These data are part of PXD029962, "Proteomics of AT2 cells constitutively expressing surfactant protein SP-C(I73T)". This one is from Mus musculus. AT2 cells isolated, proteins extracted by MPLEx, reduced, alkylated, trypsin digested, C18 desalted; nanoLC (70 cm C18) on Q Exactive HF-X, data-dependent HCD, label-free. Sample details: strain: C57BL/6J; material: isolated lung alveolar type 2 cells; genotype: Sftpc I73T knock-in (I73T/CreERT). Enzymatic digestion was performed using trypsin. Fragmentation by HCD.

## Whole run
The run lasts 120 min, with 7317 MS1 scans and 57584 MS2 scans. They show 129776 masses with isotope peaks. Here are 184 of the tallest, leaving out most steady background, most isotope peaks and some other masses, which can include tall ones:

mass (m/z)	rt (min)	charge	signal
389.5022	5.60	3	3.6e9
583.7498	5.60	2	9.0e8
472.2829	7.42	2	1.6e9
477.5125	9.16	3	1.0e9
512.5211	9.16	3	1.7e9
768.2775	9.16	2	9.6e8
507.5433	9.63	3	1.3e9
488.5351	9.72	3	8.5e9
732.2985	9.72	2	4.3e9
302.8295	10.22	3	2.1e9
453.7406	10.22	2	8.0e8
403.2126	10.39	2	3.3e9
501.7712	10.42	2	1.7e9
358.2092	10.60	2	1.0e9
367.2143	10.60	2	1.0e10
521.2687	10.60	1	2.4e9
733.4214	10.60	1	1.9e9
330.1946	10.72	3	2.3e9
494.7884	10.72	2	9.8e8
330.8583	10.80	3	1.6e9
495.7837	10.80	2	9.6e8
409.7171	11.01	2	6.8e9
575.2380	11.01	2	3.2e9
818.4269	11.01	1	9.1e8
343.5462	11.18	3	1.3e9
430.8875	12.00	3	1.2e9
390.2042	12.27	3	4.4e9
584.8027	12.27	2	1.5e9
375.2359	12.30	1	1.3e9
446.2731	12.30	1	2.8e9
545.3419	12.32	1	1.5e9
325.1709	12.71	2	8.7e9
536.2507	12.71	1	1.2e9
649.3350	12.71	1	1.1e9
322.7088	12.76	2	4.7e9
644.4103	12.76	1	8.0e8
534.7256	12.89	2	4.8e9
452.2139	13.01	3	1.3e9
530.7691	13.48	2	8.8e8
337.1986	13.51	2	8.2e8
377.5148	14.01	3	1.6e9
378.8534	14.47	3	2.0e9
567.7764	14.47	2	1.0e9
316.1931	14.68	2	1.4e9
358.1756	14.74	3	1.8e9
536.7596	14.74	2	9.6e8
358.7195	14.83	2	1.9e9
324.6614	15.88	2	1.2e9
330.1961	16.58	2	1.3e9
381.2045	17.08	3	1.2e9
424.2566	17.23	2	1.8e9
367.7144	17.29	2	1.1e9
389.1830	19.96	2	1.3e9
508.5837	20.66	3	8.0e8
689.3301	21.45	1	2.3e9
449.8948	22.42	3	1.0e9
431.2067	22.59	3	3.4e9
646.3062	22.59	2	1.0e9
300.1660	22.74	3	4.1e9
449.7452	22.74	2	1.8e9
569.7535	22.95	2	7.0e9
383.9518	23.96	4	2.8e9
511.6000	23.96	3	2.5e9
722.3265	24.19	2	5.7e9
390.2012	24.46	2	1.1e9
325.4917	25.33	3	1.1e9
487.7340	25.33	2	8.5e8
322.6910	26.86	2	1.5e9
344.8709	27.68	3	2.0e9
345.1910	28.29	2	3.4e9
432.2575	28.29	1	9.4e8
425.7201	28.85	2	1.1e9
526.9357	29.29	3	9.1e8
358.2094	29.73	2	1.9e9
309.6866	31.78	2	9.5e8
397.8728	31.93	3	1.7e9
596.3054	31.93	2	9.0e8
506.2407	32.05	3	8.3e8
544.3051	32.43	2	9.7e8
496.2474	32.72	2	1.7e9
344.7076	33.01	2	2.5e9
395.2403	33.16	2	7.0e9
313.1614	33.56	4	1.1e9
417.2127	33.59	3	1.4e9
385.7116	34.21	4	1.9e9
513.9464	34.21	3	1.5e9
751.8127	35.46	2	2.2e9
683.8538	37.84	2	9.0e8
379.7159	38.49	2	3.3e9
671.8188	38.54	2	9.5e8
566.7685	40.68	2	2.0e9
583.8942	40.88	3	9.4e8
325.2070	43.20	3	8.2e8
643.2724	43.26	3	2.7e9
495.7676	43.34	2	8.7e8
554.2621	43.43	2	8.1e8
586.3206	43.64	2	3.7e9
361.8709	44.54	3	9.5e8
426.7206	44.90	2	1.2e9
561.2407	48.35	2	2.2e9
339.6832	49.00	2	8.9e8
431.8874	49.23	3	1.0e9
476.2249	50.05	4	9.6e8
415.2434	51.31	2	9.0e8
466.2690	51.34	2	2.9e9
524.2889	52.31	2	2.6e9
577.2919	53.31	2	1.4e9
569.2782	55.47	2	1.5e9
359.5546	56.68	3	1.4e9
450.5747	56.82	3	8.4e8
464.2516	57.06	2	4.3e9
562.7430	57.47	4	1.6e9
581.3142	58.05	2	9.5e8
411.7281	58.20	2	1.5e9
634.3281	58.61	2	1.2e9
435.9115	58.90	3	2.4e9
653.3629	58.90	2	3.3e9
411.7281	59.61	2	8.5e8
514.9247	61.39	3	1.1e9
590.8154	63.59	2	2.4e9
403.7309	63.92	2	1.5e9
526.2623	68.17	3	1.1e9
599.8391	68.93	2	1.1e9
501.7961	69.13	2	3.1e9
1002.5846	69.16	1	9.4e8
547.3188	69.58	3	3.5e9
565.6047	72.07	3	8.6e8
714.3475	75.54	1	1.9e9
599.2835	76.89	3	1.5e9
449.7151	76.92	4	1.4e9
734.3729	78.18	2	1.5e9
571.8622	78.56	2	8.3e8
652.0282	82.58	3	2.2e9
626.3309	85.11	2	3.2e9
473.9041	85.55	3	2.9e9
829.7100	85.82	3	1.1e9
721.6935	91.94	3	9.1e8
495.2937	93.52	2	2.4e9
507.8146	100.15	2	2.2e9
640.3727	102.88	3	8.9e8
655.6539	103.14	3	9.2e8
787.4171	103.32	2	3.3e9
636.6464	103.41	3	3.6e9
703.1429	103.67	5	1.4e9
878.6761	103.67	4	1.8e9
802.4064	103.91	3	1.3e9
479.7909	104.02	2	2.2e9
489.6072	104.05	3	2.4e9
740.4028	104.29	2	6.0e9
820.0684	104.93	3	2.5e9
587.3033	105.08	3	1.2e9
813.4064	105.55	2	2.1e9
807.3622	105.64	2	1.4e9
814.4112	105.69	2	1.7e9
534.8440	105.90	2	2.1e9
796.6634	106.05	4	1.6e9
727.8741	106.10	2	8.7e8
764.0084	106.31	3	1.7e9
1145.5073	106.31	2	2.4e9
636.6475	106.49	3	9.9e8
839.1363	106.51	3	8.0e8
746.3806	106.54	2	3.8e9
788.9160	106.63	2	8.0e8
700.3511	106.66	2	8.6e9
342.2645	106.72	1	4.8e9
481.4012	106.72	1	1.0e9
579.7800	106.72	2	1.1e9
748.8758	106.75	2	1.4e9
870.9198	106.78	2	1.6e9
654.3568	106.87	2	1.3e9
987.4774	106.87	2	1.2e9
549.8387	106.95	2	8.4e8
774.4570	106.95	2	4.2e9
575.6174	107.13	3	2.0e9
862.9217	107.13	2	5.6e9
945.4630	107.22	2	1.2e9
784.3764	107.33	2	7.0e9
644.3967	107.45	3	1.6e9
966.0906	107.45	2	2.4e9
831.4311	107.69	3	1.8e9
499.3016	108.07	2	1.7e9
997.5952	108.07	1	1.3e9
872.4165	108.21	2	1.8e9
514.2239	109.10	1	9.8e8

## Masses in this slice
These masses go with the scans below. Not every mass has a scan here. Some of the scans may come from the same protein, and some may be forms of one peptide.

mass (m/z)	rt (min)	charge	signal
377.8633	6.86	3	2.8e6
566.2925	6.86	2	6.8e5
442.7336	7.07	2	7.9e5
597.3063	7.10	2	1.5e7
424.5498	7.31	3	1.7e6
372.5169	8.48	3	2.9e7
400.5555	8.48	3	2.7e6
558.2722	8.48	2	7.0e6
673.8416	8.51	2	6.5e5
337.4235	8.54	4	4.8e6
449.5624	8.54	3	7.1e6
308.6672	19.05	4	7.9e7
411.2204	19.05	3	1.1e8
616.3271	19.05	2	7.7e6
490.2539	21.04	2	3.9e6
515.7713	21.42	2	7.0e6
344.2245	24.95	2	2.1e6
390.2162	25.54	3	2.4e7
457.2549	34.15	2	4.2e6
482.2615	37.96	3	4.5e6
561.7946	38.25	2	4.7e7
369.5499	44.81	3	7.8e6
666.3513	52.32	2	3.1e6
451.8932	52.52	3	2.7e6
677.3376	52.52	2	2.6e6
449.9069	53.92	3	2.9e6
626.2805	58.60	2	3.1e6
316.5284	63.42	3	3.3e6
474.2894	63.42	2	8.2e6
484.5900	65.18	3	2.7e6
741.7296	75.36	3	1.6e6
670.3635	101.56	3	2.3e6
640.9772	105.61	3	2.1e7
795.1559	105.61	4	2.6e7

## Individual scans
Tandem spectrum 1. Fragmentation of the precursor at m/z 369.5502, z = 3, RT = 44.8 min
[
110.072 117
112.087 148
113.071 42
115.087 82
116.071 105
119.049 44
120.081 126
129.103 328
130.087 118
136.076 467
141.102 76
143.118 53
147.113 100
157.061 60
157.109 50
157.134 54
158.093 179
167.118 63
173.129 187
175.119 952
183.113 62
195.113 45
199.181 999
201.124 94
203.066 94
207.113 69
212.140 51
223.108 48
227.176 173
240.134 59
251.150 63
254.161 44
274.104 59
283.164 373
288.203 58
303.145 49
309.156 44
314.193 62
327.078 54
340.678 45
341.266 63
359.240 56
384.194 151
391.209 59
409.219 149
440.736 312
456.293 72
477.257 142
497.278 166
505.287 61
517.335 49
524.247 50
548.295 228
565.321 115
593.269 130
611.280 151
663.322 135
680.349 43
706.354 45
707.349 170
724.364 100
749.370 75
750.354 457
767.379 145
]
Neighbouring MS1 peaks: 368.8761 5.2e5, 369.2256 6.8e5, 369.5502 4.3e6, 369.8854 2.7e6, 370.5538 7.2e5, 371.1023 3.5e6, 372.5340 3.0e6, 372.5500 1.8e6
Marked peaks:
112.09	R-NH3 immonium
136.08	Y immonium
157.11	y1-H2O
158.09	y1-NH3
173.13	int IS-CO
175.12	y1
183.11	int IS-H2O
199.18	a2
201.12	int IS
203.07	int SD
227.18	b2
274.10	int SDA
283.16	y4^2+
314.19	y2-NH3
340.68	y5^2+
384.19	y6^2+
391.21	int AYR
440.74	y7^2+
477.26	y3-NH3
497.28	y8^2+
548.30	y4-NH3
565.32	y4
663.32	y5-NH3
680.35	y5
749.37	y6-H2O
750.35	y6-NH3
767.38	y6
Possible peptides:
- ILISDAYRR [very high]

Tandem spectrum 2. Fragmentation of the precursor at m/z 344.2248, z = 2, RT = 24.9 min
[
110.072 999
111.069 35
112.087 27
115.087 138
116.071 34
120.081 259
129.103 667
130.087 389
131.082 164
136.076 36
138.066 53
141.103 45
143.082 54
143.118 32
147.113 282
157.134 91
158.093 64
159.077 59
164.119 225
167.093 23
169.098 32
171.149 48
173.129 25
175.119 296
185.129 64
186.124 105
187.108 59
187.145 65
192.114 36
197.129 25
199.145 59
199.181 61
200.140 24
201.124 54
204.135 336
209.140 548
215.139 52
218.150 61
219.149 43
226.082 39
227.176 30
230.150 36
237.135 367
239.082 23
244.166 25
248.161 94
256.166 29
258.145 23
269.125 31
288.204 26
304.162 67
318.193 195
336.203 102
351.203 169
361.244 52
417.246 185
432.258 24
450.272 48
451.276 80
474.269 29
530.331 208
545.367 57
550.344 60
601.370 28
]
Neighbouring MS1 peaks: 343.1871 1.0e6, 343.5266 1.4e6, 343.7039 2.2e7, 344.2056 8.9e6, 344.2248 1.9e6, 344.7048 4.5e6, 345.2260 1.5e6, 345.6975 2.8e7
Marked peaks:
115.09	a2
129.10	y1-H2O
130.09	y1-NH3
143.08	b2
147.11	y1
186.12	a3
230.15	y2-H2O
248.16	y2
361.24	y3
545.37	y5
Possible peptides:
- AAALLTK [high]

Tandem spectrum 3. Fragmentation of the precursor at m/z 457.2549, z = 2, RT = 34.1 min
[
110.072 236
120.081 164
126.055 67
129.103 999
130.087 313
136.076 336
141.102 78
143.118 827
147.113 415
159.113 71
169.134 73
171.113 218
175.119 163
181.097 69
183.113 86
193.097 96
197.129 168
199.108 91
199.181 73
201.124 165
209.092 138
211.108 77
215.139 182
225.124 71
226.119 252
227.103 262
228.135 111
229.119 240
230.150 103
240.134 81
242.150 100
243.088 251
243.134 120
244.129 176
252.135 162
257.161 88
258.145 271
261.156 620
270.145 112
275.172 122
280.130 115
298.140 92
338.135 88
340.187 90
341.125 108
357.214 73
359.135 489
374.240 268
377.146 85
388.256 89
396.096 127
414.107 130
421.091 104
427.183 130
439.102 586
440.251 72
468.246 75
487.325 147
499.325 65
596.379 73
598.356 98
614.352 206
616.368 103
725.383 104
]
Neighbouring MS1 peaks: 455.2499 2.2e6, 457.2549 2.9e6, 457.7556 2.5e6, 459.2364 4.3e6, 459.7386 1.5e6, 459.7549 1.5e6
Marked peaks:
129.10	y1-H2O
130.09	y1-NH3
143.12	a2
147.11	y1
171.11	b2
257.16	y2-H2O
258.15	y2-NH3
275.17	y2
340.19	int LEP
388.26	y3
468.25	int PEIQ
614.35	y5
725.38	y6-H2O
Possible peptides:
- GLEPEIQK [very high]

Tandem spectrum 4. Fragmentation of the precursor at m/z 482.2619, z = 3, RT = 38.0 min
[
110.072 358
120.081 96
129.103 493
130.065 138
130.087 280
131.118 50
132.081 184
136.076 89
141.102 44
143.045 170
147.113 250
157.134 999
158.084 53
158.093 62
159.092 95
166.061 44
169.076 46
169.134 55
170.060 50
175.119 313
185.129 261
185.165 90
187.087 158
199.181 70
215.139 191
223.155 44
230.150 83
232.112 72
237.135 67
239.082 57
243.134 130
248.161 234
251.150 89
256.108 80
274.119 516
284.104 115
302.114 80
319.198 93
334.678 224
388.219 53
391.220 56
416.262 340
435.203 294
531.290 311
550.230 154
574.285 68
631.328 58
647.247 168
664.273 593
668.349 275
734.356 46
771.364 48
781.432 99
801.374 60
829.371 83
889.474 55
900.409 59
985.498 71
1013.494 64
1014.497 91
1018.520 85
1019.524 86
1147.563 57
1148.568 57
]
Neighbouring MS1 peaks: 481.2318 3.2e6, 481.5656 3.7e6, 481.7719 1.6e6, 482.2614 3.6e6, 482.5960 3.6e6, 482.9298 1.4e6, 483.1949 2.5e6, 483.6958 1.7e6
Marked peaks:
129.10	y1-H2O
130.09	y1-NH3
147.11	y1
157.13	a2
185.13	b2
230.15	y2-H2O
248.16	y2
319.20	y3
574.29	y10^2+
889.47	y8
985.50	a9
1013.49	b9
1018.52	y9
1019.52	y9 isotope
1147.56	y10
1148.57	y10 isotope
Possible peptides:
- AIIEEGDREIATK [very high]

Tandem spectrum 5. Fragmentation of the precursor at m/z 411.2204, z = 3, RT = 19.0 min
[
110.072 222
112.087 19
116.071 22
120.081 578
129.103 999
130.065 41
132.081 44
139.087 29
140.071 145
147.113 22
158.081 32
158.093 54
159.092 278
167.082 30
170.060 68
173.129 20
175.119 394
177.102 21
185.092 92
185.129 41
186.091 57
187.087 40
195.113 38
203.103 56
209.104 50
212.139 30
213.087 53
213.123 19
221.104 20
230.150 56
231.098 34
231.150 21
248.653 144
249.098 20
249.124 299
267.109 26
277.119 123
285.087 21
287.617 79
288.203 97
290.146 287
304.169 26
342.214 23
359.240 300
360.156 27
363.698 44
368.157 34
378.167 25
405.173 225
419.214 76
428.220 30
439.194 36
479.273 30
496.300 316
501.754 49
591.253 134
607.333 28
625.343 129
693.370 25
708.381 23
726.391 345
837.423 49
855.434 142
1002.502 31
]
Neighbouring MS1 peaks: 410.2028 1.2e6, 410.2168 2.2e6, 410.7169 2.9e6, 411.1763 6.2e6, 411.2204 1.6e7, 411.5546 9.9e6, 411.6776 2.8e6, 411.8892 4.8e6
Marked peaks:
110.07	H immonium
112.09	R-NH3 immonium
120.08	F immonium
158.09	y1-NH3
175.12	y1
185.13	int AL
203.10	int ET-CO
209.10	int HA
212.14	b2-H2O
213.09	int ET-H2O
213.12	b2-NH3
230.15	b2
231.10	int ET
248.65	y4^2+
249.10	int EH-H2O
249.12	int FE-CO
267.11	int EH
277.12	int FE
288.20	y2
304.17	y5-H2O^2+
342.21	y3-NH3
359.24	y3
360.16	int FET-H2O
363.70	y6^2+
368.16	int TEH
378.17	int FET
419.21	y7-H2O^2+
428.22	y7^2+
439.19	int TEHA
479.27	y4-NH3
496.30	y4
501.75	y8^2+
607.33	y5-H2O
625.34	y5
708.38	y6-H2O
726.39	y6
837.42	y7-H2O
855.43	y7
1002.50	y8
Possible peptides:
- TKFETEHALR [very high]

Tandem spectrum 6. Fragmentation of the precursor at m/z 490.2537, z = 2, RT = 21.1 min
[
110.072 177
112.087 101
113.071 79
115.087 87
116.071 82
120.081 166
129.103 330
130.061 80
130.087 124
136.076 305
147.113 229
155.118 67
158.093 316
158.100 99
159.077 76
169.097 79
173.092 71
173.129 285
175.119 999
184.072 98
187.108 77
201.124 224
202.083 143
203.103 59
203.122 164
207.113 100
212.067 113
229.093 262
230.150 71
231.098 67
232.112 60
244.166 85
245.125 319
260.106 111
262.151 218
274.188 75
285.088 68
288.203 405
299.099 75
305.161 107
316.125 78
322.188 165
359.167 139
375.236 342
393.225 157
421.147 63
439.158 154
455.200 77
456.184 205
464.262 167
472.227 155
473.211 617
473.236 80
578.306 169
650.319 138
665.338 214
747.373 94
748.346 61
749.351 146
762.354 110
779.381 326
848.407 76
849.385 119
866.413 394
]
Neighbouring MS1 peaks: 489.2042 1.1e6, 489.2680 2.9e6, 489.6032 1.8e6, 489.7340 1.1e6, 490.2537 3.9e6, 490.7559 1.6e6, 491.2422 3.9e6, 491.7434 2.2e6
Marked peaks:
112.09	R-NH3 immonium
120.08	F immonium
158.09	y1-NH3
173.13	a2
175.12	y1
201.12	b2
305.16	y2-NH3
316.13	int NSN
322.19	y2
393.23	y3
464.26	y4
578.31	y5
665.34	y6
762.35	y7-NH3
779.38	y7
848.41	y8-H2O
849.39	y8-NH3
866.41	y8
Possible peptides:
- LSNSNAAFR [very high]

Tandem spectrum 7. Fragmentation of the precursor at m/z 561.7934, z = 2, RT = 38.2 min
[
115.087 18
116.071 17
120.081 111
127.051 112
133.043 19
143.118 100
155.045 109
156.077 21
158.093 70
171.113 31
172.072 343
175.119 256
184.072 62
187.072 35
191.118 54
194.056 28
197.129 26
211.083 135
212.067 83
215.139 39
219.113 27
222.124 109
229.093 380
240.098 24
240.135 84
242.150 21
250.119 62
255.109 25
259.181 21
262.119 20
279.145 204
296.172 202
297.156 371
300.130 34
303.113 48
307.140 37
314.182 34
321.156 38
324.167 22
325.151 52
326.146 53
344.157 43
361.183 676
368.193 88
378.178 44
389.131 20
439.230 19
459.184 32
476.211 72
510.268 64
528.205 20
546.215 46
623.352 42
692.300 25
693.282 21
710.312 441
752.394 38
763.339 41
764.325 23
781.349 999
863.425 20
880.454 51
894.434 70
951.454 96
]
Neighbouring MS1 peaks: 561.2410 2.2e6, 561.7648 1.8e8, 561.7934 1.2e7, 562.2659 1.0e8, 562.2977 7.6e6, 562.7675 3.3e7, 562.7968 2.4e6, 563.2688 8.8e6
Marked peaks:
158.09	y1-NH3
175.12	y1
215.14	a2
321.16	y2-NH3
439.23	y3
510.27	y4
623.35	y5
752.39	y6
863.43	y7-NH3
880.45	y7
Possible peptides:
- LEQEIATYR [high]
Apparently also in the isolation window: GNGIAFSDGER (2+, m/z 561.76): b2 172.07, b3 229.09, y3 361.18, y4 476.21, y6 710.31, y7 781.35, y8 894.43, y9 951.45

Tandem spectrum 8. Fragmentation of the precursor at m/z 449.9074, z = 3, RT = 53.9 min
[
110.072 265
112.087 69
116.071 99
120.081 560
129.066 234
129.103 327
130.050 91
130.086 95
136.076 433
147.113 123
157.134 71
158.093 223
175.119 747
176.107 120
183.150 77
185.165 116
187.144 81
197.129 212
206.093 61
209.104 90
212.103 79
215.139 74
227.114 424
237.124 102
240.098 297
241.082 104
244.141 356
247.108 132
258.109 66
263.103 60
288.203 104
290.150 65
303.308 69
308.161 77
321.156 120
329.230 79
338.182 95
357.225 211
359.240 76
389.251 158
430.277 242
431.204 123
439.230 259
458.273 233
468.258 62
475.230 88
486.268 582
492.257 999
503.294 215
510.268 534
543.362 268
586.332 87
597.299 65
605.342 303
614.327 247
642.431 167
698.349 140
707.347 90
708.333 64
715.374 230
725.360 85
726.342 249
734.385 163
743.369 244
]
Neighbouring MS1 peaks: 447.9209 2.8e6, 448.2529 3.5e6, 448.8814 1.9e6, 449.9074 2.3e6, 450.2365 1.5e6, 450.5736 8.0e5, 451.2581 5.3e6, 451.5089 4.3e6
Marked peaks: none
Possible peptides: unidentified

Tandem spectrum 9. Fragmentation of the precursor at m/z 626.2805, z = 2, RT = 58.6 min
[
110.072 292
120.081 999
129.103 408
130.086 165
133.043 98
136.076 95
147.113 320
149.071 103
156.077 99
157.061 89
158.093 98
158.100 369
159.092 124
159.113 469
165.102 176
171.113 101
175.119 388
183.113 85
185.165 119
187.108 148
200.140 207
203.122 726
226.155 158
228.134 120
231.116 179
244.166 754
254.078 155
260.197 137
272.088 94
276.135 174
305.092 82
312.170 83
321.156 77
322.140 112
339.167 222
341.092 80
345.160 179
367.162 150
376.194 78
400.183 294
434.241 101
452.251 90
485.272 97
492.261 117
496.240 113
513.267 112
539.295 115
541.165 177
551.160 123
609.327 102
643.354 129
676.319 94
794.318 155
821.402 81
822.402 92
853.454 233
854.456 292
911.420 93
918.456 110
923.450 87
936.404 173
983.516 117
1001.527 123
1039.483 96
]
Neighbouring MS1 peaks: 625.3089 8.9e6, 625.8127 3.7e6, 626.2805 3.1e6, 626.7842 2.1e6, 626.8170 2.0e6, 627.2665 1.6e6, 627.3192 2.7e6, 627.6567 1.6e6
Marked peaks:
129.10	y1-H2O
130.09	y1-NH3
133.04	C(cam) immonium
147.11	y1
203.12	a2
226.16	y2-H2O
231.12	b2
244.17	y2
305.09	int SGC(cam)
345.16	b3
794.32	y7
Possible peptides:
- MVNLSGC(cam)MDPK [moderate]

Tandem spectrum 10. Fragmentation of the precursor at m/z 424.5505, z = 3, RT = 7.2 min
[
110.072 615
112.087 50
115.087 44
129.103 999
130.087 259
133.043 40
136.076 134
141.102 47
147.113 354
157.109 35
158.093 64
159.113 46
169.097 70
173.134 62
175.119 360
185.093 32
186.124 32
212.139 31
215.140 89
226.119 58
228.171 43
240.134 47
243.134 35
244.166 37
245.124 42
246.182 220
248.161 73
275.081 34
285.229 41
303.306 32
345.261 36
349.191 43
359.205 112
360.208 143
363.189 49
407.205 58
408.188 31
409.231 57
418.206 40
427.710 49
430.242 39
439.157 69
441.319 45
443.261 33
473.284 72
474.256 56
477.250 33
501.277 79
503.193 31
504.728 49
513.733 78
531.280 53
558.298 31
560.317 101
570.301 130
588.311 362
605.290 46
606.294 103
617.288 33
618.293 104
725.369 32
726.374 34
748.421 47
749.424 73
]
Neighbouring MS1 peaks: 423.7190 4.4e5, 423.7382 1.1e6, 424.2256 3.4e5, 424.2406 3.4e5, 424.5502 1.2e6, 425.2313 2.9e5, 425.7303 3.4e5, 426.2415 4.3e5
Marked peaks:
110.07	H immonium
112.09	R-NH3 immonium
129.10	y1-H2O
130.09	y1-NH3
147.11	y1
228.17	y2-H2O
246.18	y2
363.19	b7^2+
427.71	b8^2+
430.24	b4
439.16	int HEGD
473.28	a5
501.28	b5
504.73	b10-H2O^2+
513.73	b10^2+
560.32	a6
570.30	b6-H2O
588.31	b6
725.37	b7
Possible peptides:
- RSVSASHEGDVK [very high]

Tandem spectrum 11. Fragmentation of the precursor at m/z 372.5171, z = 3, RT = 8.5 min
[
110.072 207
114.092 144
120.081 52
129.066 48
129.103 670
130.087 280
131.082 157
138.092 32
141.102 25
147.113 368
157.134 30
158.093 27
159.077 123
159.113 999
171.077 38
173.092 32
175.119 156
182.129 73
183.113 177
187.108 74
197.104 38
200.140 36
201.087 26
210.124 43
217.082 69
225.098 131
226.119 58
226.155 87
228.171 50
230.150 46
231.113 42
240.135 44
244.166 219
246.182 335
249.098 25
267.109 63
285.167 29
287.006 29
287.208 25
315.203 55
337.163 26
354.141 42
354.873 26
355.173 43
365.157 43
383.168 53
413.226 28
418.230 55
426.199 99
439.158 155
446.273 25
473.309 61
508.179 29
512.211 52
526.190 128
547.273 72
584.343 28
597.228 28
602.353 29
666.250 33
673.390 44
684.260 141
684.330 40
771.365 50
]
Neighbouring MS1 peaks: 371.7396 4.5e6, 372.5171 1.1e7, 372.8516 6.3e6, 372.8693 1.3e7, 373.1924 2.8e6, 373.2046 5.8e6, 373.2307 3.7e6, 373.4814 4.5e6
Marked peaks:
110.07	H immonium
129.10	y1-H2O
130.09	y1-NH3
147.11	y1
159.11	a2
187.11	b2
228.17	y2-H2O
246.18	y2
354.14	int SHE
383.17	int SASH
418.23	y4
439.16	int HEGD
547.27	y5
684.33	y6
771.37	y7
Possible peptides:
- SVSASHEGDVK [very high]

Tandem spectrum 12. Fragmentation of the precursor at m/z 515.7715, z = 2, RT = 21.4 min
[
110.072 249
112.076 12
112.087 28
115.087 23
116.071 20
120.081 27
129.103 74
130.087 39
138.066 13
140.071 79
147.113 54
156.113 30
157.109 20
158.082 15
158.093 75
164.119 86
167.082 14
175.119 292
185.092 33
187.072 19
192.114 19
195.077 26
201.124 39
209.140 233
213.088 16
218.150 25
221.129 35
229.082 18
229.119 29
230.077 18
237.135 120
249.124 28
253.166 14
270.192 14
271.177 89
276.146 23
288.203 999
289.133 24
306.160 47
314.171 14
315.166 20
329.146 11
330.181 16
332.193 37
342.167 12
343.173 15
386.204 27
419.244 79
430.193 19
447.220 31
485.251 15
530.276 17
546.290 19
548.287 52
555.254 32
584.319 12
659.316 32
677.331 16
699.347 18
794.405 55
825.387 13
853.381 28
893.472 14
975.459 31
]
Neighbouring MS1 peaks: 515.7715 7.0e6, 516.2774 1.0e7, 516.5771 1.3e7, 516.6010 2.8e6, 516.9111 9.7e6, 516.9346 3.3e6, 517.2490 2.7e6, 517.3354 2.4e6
Marked peaks:
110.07	H immonium
120.08	F immonium
129.10	y1-H2O
130.09	y1-NH3
147.11	y1
201.12	y2-NH3
209.14	a2
218.15	y2
237.14	b2
315.17	y3-NH3
329.15	int VDN
332.19	y3
430.19	y4-NH3
447.22	y4
485.25	b4
546.29	y5
584.32	b5
699.35	b6
794.41	y7
893.47	y8
Possible peptides:
- HVTFVDNAK [very high]
Apparently also in the isolation window: ETGERPSNEEIMR (3+, m/z 516.58): y1 175.12, y2 306.16, y3 419.24, y4 548.29, y5 677.33, y8 975.46

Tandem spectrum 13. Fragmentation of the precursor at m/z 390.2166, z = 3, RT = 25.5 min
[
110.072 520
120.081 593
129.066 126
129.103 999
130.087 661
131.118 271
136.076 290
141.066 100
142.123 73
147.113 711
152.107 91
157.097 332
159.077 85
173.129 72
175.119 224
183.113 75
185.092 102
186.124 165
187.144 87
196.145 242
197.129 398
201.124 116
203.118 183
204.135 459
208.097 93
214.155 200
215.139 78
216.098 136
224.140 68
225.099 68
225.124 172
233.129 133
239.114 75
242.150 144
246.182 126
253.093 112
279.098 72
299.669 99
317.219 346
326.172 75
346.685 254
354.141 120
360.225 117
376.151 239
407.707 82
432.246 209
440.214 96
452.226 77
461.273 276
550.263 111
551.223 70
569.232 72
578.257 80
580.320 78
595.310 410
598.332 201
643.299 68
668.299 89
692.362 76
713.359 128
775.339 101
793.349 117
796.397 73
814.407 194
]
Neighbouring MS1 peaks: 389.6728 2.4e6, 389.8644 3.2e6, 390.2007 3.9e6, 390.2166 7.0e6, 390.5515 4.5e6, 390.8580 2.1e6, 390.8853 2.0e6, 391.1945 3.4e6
Marked peaks:
110.07	H immonium
129.10	y1-H2O
130.09	y1-NH3
147.11	y1
214.16	a2
224.14	b2-H2O
225.12	b2-NH3
242.15	b2
246.18	y2
299.67	y5^2+
354.14	int TDH
360.23	y3
407.71	y7^2+
452.23	int HTNV
461.27	y4
580.32	y5-H2O
598.33	y5
713.36	y6
796.40	y7-H2O
814.41	y7
Possible peptides:
- IQLTDHTNVK [very high]
Apparently also in the isolation window: SPYDIGK (2+, m/z 390.20): b2 185.09, y2 204.14, y3 317.22, y4 432.25, y5 595.31, y6 692.36

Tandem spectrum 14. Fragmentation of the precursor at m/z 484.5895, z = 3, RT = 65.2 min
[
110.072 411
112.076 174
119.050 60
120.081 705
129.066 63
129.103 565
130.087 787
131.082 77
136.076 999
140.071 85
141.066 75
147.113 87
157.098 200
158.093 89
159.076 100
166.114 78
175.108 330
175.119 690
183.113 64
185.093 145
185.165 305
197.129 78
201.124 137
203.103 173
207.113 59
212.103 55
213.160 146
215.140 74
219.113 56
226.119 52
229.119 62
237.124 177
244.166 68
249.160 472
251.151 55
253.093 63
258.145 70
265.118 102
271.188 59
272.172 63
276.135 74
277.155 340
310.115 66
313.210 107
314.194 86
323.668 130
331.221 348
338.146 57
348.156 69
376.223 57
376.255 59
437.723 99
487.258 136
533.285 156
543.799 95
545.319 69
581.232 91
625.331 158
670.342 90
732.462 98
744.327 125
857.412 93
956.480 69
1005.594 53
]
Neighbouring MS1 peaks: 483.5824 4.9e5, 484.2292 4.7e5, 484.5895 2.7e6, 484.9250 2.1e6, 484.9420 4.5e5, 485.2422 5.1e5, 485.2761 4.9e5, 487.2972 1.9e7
Marked peaks: none
Possible peptides: unknown

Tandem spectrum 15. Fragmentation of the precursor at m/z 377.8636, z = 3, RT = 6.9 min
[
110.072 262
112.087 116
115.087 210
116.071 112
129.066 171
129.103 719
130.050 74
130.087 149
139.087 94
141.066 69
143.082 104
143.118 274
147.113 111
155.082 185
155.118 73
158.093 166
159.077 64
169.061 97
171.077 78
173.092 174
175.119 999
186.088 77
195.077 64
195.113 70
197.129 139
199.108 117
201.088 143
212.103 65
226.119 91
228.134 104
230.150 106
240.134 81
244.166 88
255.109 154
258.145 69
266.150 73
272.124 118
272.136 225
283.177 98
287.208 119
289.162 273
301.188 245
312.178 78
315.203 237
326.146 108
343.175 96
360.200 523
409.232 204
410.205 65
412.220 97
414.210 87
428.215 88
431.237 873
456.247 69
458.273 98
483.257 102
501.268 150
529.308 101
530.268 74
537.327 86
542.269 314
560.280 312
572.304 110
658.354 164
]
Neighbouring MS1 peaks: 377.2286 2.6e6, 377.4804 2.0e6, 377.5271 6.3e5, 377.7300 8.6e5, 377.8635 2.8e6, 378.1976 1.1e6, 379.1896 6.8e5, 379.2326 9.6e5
Marked peaks:
112.09	R-NH3 immonium
115.09	int AA-CO
143.08	int AA
158.09	y1-NH3
173.09	int AE-CO
175.12	y1
186.09	int AN
201.09	int AE
230.15	b2
272.12	int AEA
272.14	y2-NH3
283.18	b3-H2O
289.16	y2
301.19	b3
343.18	y3-NH3
360.20	y3
412.22	b4-H2O
414.21	y4-NH3
431.24	y4
483.26	b5-H2O
501.27	b5
542.27	y5-H2O
560.28	y5
572.30	b6
Possible peptides:
- TKAEAAEAANR [very high]

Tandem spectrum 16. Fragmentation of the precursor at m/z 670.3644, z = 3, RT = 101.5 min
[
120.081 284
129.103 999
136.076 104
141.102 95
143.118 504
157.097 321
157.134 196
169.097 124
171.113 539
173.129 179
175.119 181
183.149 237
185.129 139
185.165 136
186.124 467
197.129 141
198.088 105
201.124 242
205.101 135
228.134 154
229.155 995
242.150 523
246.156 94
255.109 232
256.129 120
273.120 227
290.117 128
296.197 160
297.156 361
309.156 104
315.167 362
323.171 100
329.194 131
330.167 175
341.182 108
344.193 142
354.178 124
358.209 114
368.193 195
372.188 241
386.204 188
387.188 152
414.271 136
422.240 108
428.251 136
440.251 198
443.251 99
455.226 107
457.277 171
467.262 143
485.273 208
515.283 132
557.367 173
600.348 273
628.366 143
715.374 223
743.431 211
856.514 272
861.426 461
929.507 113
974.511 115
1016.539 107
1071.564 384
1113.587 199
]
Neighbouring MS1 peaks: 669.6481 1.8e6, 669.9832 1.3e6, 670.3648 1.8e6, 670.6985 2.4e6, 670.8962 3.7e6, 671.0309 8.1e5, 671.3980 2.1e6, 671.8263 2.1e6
Marked peaks:
143.12	a2
171.11	b2
175.12	y1
242.15	b3
329.19	y3
600.35	y6
715.37	y7
929.51	y9
1016.54	y10
1113.59	y11
Possible peptides:
- GLALPASAQSPSTLDSALGPR [high]
Apparently also in the isolation window: LGGSAVISLEGKPL (2+, m/z 670.90): b3 228.13, y2 229.16, b4 315.17, b5 386.20, y4 414.27, b6 485.27, y7 743.43, y8 856.51

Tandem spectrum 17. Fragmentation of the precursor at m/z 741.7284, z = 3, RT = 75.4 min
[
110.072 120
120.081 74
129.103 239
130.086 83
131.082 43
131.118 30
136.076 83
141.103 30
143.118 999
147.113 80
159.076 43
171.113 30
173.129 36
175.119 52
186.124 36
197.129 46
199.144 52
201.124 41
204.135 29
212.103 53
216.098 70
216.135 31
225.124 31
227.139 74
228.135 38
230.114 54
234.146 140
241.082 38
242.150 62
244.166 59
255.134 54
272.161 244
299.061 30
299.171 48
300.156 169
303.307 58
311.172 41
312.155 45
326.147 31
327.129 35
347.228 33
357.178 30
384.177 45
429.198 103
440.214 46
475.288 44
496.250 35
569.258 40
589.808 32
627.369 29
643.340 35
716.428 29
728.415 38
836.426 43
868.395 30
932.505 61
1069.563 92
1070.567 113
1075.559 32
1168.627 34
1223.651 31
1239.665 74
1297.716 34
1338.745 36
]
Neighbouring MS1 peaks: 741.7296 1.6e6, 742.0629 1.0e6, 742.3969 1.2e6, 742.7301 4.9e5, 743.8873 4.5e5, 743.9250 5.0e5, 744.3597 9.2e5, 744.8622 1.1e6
Marked peaks:
110.07	H immonium
129.10	y1-H2O
130.09	y1-NH3
143.12	a1
147.11	y1
171.11	b1
173.13	int IS-CO
201.12	int IS
212.10	int TQ-H2O
216.10	int NT
216.14	y2-H2O
228.14	int LN
230.11	int TQ
234.15	y2
242.15	int QI
272.16	a2
299.17	int QVA
300.16	b2
347.23	y3
357.18	int ELN
429.20	b3
475.29	y4
716.43	y6
868.40	b7-NH3
932.51	y8
1069.56	y9
1070.57	y9 isotope
1168.63	y10
1239.67	y11
1338.75	y12
Possible peptides:
- (cam)-IEELNTQVAVHSEQIQISK [high]

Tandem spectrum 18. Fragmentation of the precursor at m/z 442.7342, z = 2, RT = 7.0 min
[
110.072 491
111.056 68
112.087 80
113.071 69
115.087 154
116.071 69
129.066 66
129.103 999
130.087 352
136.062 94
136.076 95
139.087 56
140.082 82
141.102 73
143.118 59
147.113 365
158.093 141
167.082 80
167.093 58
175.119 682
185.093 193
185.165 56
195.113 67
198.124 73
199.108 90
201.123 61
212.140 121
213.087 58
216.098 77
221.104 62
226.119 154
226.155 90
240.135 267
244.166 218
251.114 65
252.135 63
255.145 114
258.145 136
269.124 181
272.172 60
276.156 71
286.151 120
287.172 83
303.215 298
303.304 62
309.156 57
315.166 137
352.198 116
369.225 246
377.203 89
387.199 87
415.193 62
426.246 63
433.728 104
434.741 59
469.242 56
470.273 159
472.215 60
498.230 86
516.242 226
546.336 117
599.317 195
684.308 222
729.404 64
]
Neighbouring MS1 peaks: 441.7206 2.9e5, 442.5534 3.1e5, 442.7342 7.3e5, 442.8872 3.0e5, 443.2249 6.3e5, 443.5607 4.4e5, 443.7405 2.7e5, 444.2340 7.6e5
Marked peaks:
112.09	R-NH3 immonium
158.09	y1-NH3
175.12	y1
255.15	y2-NH3
269.12	b2-NH3
272.17	y2
286.15	b2
352.20	y3-NH3
369.23	y3
387.20	a3
415.19	b3
433.73	p-H2O^2+
470.27	y4
498.23	b4-H2O
516.24	b4
599.32	y5
Possible peptides:
- ERETPPR [very high]

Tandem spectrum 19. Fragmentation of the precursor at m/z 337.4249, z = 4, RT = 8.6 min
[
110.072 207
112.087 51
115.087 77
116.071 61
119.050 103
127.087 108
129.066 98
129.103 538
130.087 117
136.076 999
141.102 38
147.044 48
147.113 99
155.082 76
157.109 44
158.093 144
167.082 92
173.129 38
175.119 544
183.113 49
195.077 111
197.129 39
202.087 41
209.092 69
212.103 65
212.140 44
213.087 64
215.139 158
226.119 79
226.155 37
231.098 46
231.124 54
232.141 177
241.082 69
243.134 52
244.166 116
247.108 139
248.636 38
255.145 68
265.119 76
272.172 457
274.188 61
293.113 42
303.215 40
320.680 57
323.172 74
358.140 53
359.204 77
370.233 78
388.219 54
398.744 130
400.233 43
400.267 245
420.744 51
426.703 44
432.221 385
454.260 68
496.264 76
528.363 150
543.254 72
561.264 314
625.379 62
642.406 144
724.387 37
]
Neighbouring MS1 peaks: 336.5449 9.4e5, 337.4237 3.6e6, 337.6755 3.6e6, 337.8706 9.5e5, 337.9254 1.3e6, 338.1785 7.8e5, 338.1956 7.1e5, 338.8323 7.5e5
Marked peaks:
112.09	R-NH3 immonium
127.09	int GP-CO
136.08	Y immonium
155.08	int GP
157.11	y1-H2O
158.09	y1-NH3
175.12	y1
212.10	int PN
226.16	int KP
231.10	a2
241.08	b2-H2O
255.15	y2-NH3
265.12	int EY-CO
272.17	y2
293.11	int EY
370.23	y6^2+
398.74	y7^2+
400.27	y3
454.26	y8-H2O^2+
528.36	y4
625.38	y5-NH3
642.41	y5
Possible peptides:
- EEYEGPNKKPR [very high]

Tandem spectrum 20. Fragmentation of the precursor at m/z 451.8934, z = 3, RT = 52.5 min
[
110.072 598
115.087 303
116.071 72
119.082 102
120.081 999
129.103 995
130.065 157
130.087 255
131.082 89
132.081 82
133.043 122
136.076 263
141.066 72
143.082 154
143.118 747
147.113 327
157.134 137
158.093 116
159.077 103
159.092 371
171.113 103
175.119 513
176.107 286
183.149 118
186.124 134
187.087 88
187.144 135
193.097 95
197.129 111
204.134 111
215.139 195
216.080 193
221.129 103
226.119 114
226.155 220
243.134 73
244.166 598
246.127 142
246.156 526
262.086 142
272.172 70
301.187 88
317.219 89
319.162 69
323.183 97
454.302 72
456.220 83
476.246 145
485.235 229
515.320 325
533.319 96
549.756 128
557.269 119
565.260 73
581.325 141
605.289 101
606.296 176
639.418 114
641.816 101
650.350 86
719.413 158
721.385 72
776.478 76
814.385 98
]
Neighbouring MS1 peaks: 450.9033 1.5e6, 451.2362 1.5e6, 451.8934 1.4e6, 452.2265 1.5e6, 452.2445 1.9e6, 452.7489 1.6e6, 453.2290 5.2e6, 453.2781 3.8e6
Marked peaks:
115.09	a2
143.08	b2
158.09	y1-NH3
175.12	y1
246.16	y2
476.25	y4
549.76	y10^2+
565.26	b6
605.29	y5
606.30	y11^2+
641.82	y12^2+
Possible peptides:
- AALEGTLAETEAR and a sodium ion in place of a proton (+21.982 Da), position not fixed by the fragments [high]

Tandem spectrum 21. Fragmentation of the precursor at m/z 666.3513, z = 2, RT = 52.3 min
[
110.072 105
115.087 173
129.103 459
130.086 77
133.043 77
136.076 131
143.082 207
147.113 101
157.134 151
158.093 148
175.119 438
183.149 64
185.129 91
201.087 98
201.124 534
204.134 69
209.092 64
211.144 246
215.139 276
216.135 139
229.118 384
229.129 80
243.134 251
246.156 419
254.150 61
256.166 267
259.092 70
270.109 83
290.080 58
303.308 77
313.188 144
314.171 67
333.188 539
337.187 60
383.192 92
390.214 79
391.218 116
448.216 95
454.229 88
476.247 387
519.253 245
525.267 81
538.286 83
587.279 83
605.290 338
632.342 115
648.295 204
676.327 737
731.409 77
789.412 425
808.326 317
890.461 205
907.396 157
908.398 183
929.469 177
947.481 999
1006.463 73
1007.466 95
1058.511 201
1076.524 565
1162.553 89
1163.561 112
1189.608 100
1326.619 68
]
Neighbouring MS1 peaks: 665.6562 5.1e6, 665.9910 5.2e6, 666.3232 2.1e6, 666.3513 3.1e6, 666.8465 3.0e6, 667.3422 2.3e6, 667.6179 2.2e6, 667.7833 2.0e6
Against scan 20, the neutral mass is about 21.97 Da lighter. The peaks in common include that scan's b2, y1, y2, y4 and y5.
Marked peaks:
115.09	a2
143.08	b2
157.13	int AL-CO
158.09	y1-NH3
175.12	y1
185.13	int AL
201.09	int AE
215.14	int TL
229.13	y2-NH3
243.13	int LE
246.16	y2
256.17	b3
314.17	int ALE
476.25	y4
525.27	b6-H2O
587.28	y5-H2O
605.29	y5
676.33	y6
789.41	y7
890.46	y8
929.47	y9-H2O
947.48	y9
1058.51	y10-H2O
1076.52	y10
1189.61	y11
Possible peptides:
- AALEGTLAETEAR [high]
Apparently also in the isolation window: VEEPSKYGVVVC(cam)EADTGR (3+, m/z 665.66): b2 229.12, y3 333.19, y4 448.22, y5 519.25, y6 648.30, y7 808.33, y8 907.40, y9 1006.46, y11 1162.55

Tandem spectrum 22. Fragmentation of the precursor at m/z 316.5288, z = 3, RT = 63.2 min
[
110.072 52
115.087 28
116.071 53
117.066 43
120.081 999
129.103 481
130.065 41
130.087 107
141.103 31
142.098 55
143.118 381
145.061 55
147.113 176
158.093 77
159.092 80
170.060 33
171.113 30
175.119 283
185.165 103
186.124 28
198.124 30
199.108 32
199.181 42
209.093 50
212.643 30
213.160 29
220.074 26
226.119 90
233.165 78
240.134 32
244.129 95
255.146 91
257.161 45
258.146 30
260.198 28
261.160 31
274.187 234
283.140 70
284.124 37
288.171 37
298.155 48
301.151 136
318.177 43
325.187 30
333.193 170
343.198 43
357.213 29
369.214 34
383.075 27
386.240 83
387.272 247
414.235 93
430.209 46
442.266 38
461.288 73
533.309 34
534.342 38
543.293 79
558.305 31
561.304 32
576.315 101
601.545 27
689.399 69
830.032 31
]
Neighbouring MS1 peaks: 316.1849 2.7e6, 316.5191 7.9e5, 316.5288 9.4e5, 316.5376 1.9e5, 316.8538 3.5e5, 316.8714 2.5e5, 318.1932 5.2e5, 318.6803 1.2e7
Marked peaks:
120.08	F immonium
158.09	y1-NH3
175.12	y1
185.17	int LV-CO
186.12	b2
199.11	b4-NH3^2+
213.16	int LV
233.17	int IF-CO
257.16	y2-NH3
261.16	int IF
274.19	y2
283.14	b3-H2O
284.12	b3-NH3
301.15	b3
386.24	a4
387.27	y3
414.24	b4
533.31	a5
534.34	y4
543.29	b5-H2O
561.30	b5
Possible peptides:
- KGDIFLVR [very high]

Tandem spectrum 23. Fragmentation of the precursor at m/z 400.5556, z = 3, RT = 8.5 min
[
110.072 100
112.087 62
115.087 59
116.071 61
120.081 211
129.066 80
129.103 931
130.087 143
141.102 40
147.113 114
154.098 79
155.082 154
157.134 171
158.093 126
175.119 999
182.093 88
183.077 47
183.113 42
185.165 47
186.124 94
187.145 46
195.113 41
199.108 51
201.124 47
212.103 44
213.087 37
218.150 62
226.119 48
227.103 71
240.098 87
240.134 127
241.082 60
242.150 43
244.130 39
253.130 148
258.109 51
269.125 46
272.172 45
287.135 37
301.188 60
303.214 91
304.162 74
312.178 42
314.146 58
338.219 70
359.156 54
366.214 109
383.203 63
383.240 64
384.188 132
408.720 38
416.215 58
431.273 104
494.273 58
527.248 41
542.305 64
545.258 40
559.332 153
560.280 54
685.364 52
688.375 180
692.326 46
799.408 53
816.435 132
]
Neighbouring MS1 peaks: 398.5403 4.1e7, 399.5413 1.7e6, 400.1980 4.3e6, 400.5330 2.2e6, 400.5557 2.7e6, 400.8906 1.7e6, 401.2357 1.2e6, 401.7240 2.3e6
Marked peaks:
112.09	R-NH3 immonium
158.09	y1-NH3
175.12	y1
182.09	b2-H2O
183.08	b2-NH3
253.13	b3-H2O
303.21	y2
366.21	b4-H2O
408.72	y6^2+
431.27	y3
494.27	b5-H2O
542.31	y4-NH3
559.33	y4
688.38	y5
799.41	y6-NH3
816.44	y6
Possible peptides:
- QAAIQEQQKR [very high]

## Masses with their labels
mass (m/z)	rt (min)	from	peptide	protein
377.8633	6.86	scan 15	TKAEAAEAANR	Gbp2
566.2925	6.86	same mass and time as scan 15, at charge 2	TKAEAAEAANR	Gbp2
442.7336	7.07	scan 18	ERETPPR	Sfpq
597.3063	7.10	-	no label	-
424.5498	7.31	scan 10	RSVSASHEGDVK	Lbr
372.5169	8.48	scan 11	SVSASHEGDVK	Lbr
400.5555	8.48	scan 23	QAAIQEQQKR	a variant or close relative of Cep131
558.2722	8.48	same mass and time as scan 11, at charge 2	SVSASHEGDVK	Lbr
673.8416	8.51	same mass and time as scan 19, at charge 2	EEYEGPNKKPR	Sfpq
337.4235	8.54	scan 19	EEYEGPNKKPR	Sfpq
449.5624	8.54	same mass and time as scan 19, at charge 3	EEYEGPNKKPR	Sfpq
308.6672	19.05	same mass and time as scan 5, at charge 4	TKFETEHALR	Krt19 (or a close relative)
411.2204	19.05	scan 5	TKFETEHALR	Krt19 (or a close relative)
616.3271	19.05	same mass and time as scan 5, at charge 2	TKFETEHALR	Krt19 (or a close relative)
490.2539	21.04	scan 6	LSNSNAAFR	Arhgef16
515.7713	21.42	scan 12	HVTFVDNAK	Atg7
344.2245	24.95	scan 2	AAALLTK	Ubxn4
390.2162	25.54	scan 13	IQLTDHTNVK	Dpp4
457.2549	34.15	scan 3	GLEPEIQK	Cep131
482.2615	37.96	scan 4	AIIEEGDREIATK	Dnajc13
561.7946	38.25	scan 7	LEQEIATYR	Krt19 (or a close relative)
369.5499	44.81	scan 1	ILISDAYRR	Afg3l2
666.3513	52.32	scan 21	AALEGTLAETEAR	Krt19 (or a close relative)
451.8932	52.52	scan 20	AALEGTLAETEAR, carrying a sodium ion in place of a proton (+21.982 Da) at an undetermined site	Krt19 (or a close relative)
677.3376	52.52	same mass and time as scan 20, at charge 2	AALEGTLAETEAR with a sodium ion in place of a proton (+21.982 Da) (unlocalised)	Krt19 (or a close relative)
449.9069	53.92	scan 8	no label	-
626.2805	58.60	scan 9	MVNLSGC(cam)MDPK (uncertain)	Atg7, if the peptide is right
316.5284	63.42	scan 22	KGDIFLVR	Vcp
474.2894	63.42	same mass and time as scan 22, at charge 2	KGDIFLVR	Vcp
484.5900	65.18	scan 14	no label	-
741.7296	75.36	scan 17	(cam)-IEELNTQVAVHSEQIQISK	Krt19 (or a close relative)
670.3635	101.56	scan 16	GLALPASAQSPSTLDSALGPR	Cep131
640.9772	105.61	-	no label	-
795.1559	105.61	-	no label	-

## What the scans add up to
- Scans 3, 16 and 23: 3 peptides of Centrosomal protein of 131 kDa (Cep131, Q62036) or of its close relatives.
- Scans 5, 7, 17, 20 and 21: 4 peptides of Keratin, type I cytoskeletal 19 (Krt19, P19001). These scans cover residues 170-179, 278-296, 321-333 and 376-384 of its 403 residues. 1 of the peptides could also come from a close relative.
- Scans 10 and 11: 2 peptides of Delta(14)-sterol reductase LBR (Lbr, Q3U9G9). These scans cover residues 100-111 of its 626 residues.
- Scans 18 and 19: 2 peptides of Splicing factor, proline- and glutamine-rich (Sfpq, Q8VIJ6). These scans cover residues 465-471 and 688-698 of its 699 residues.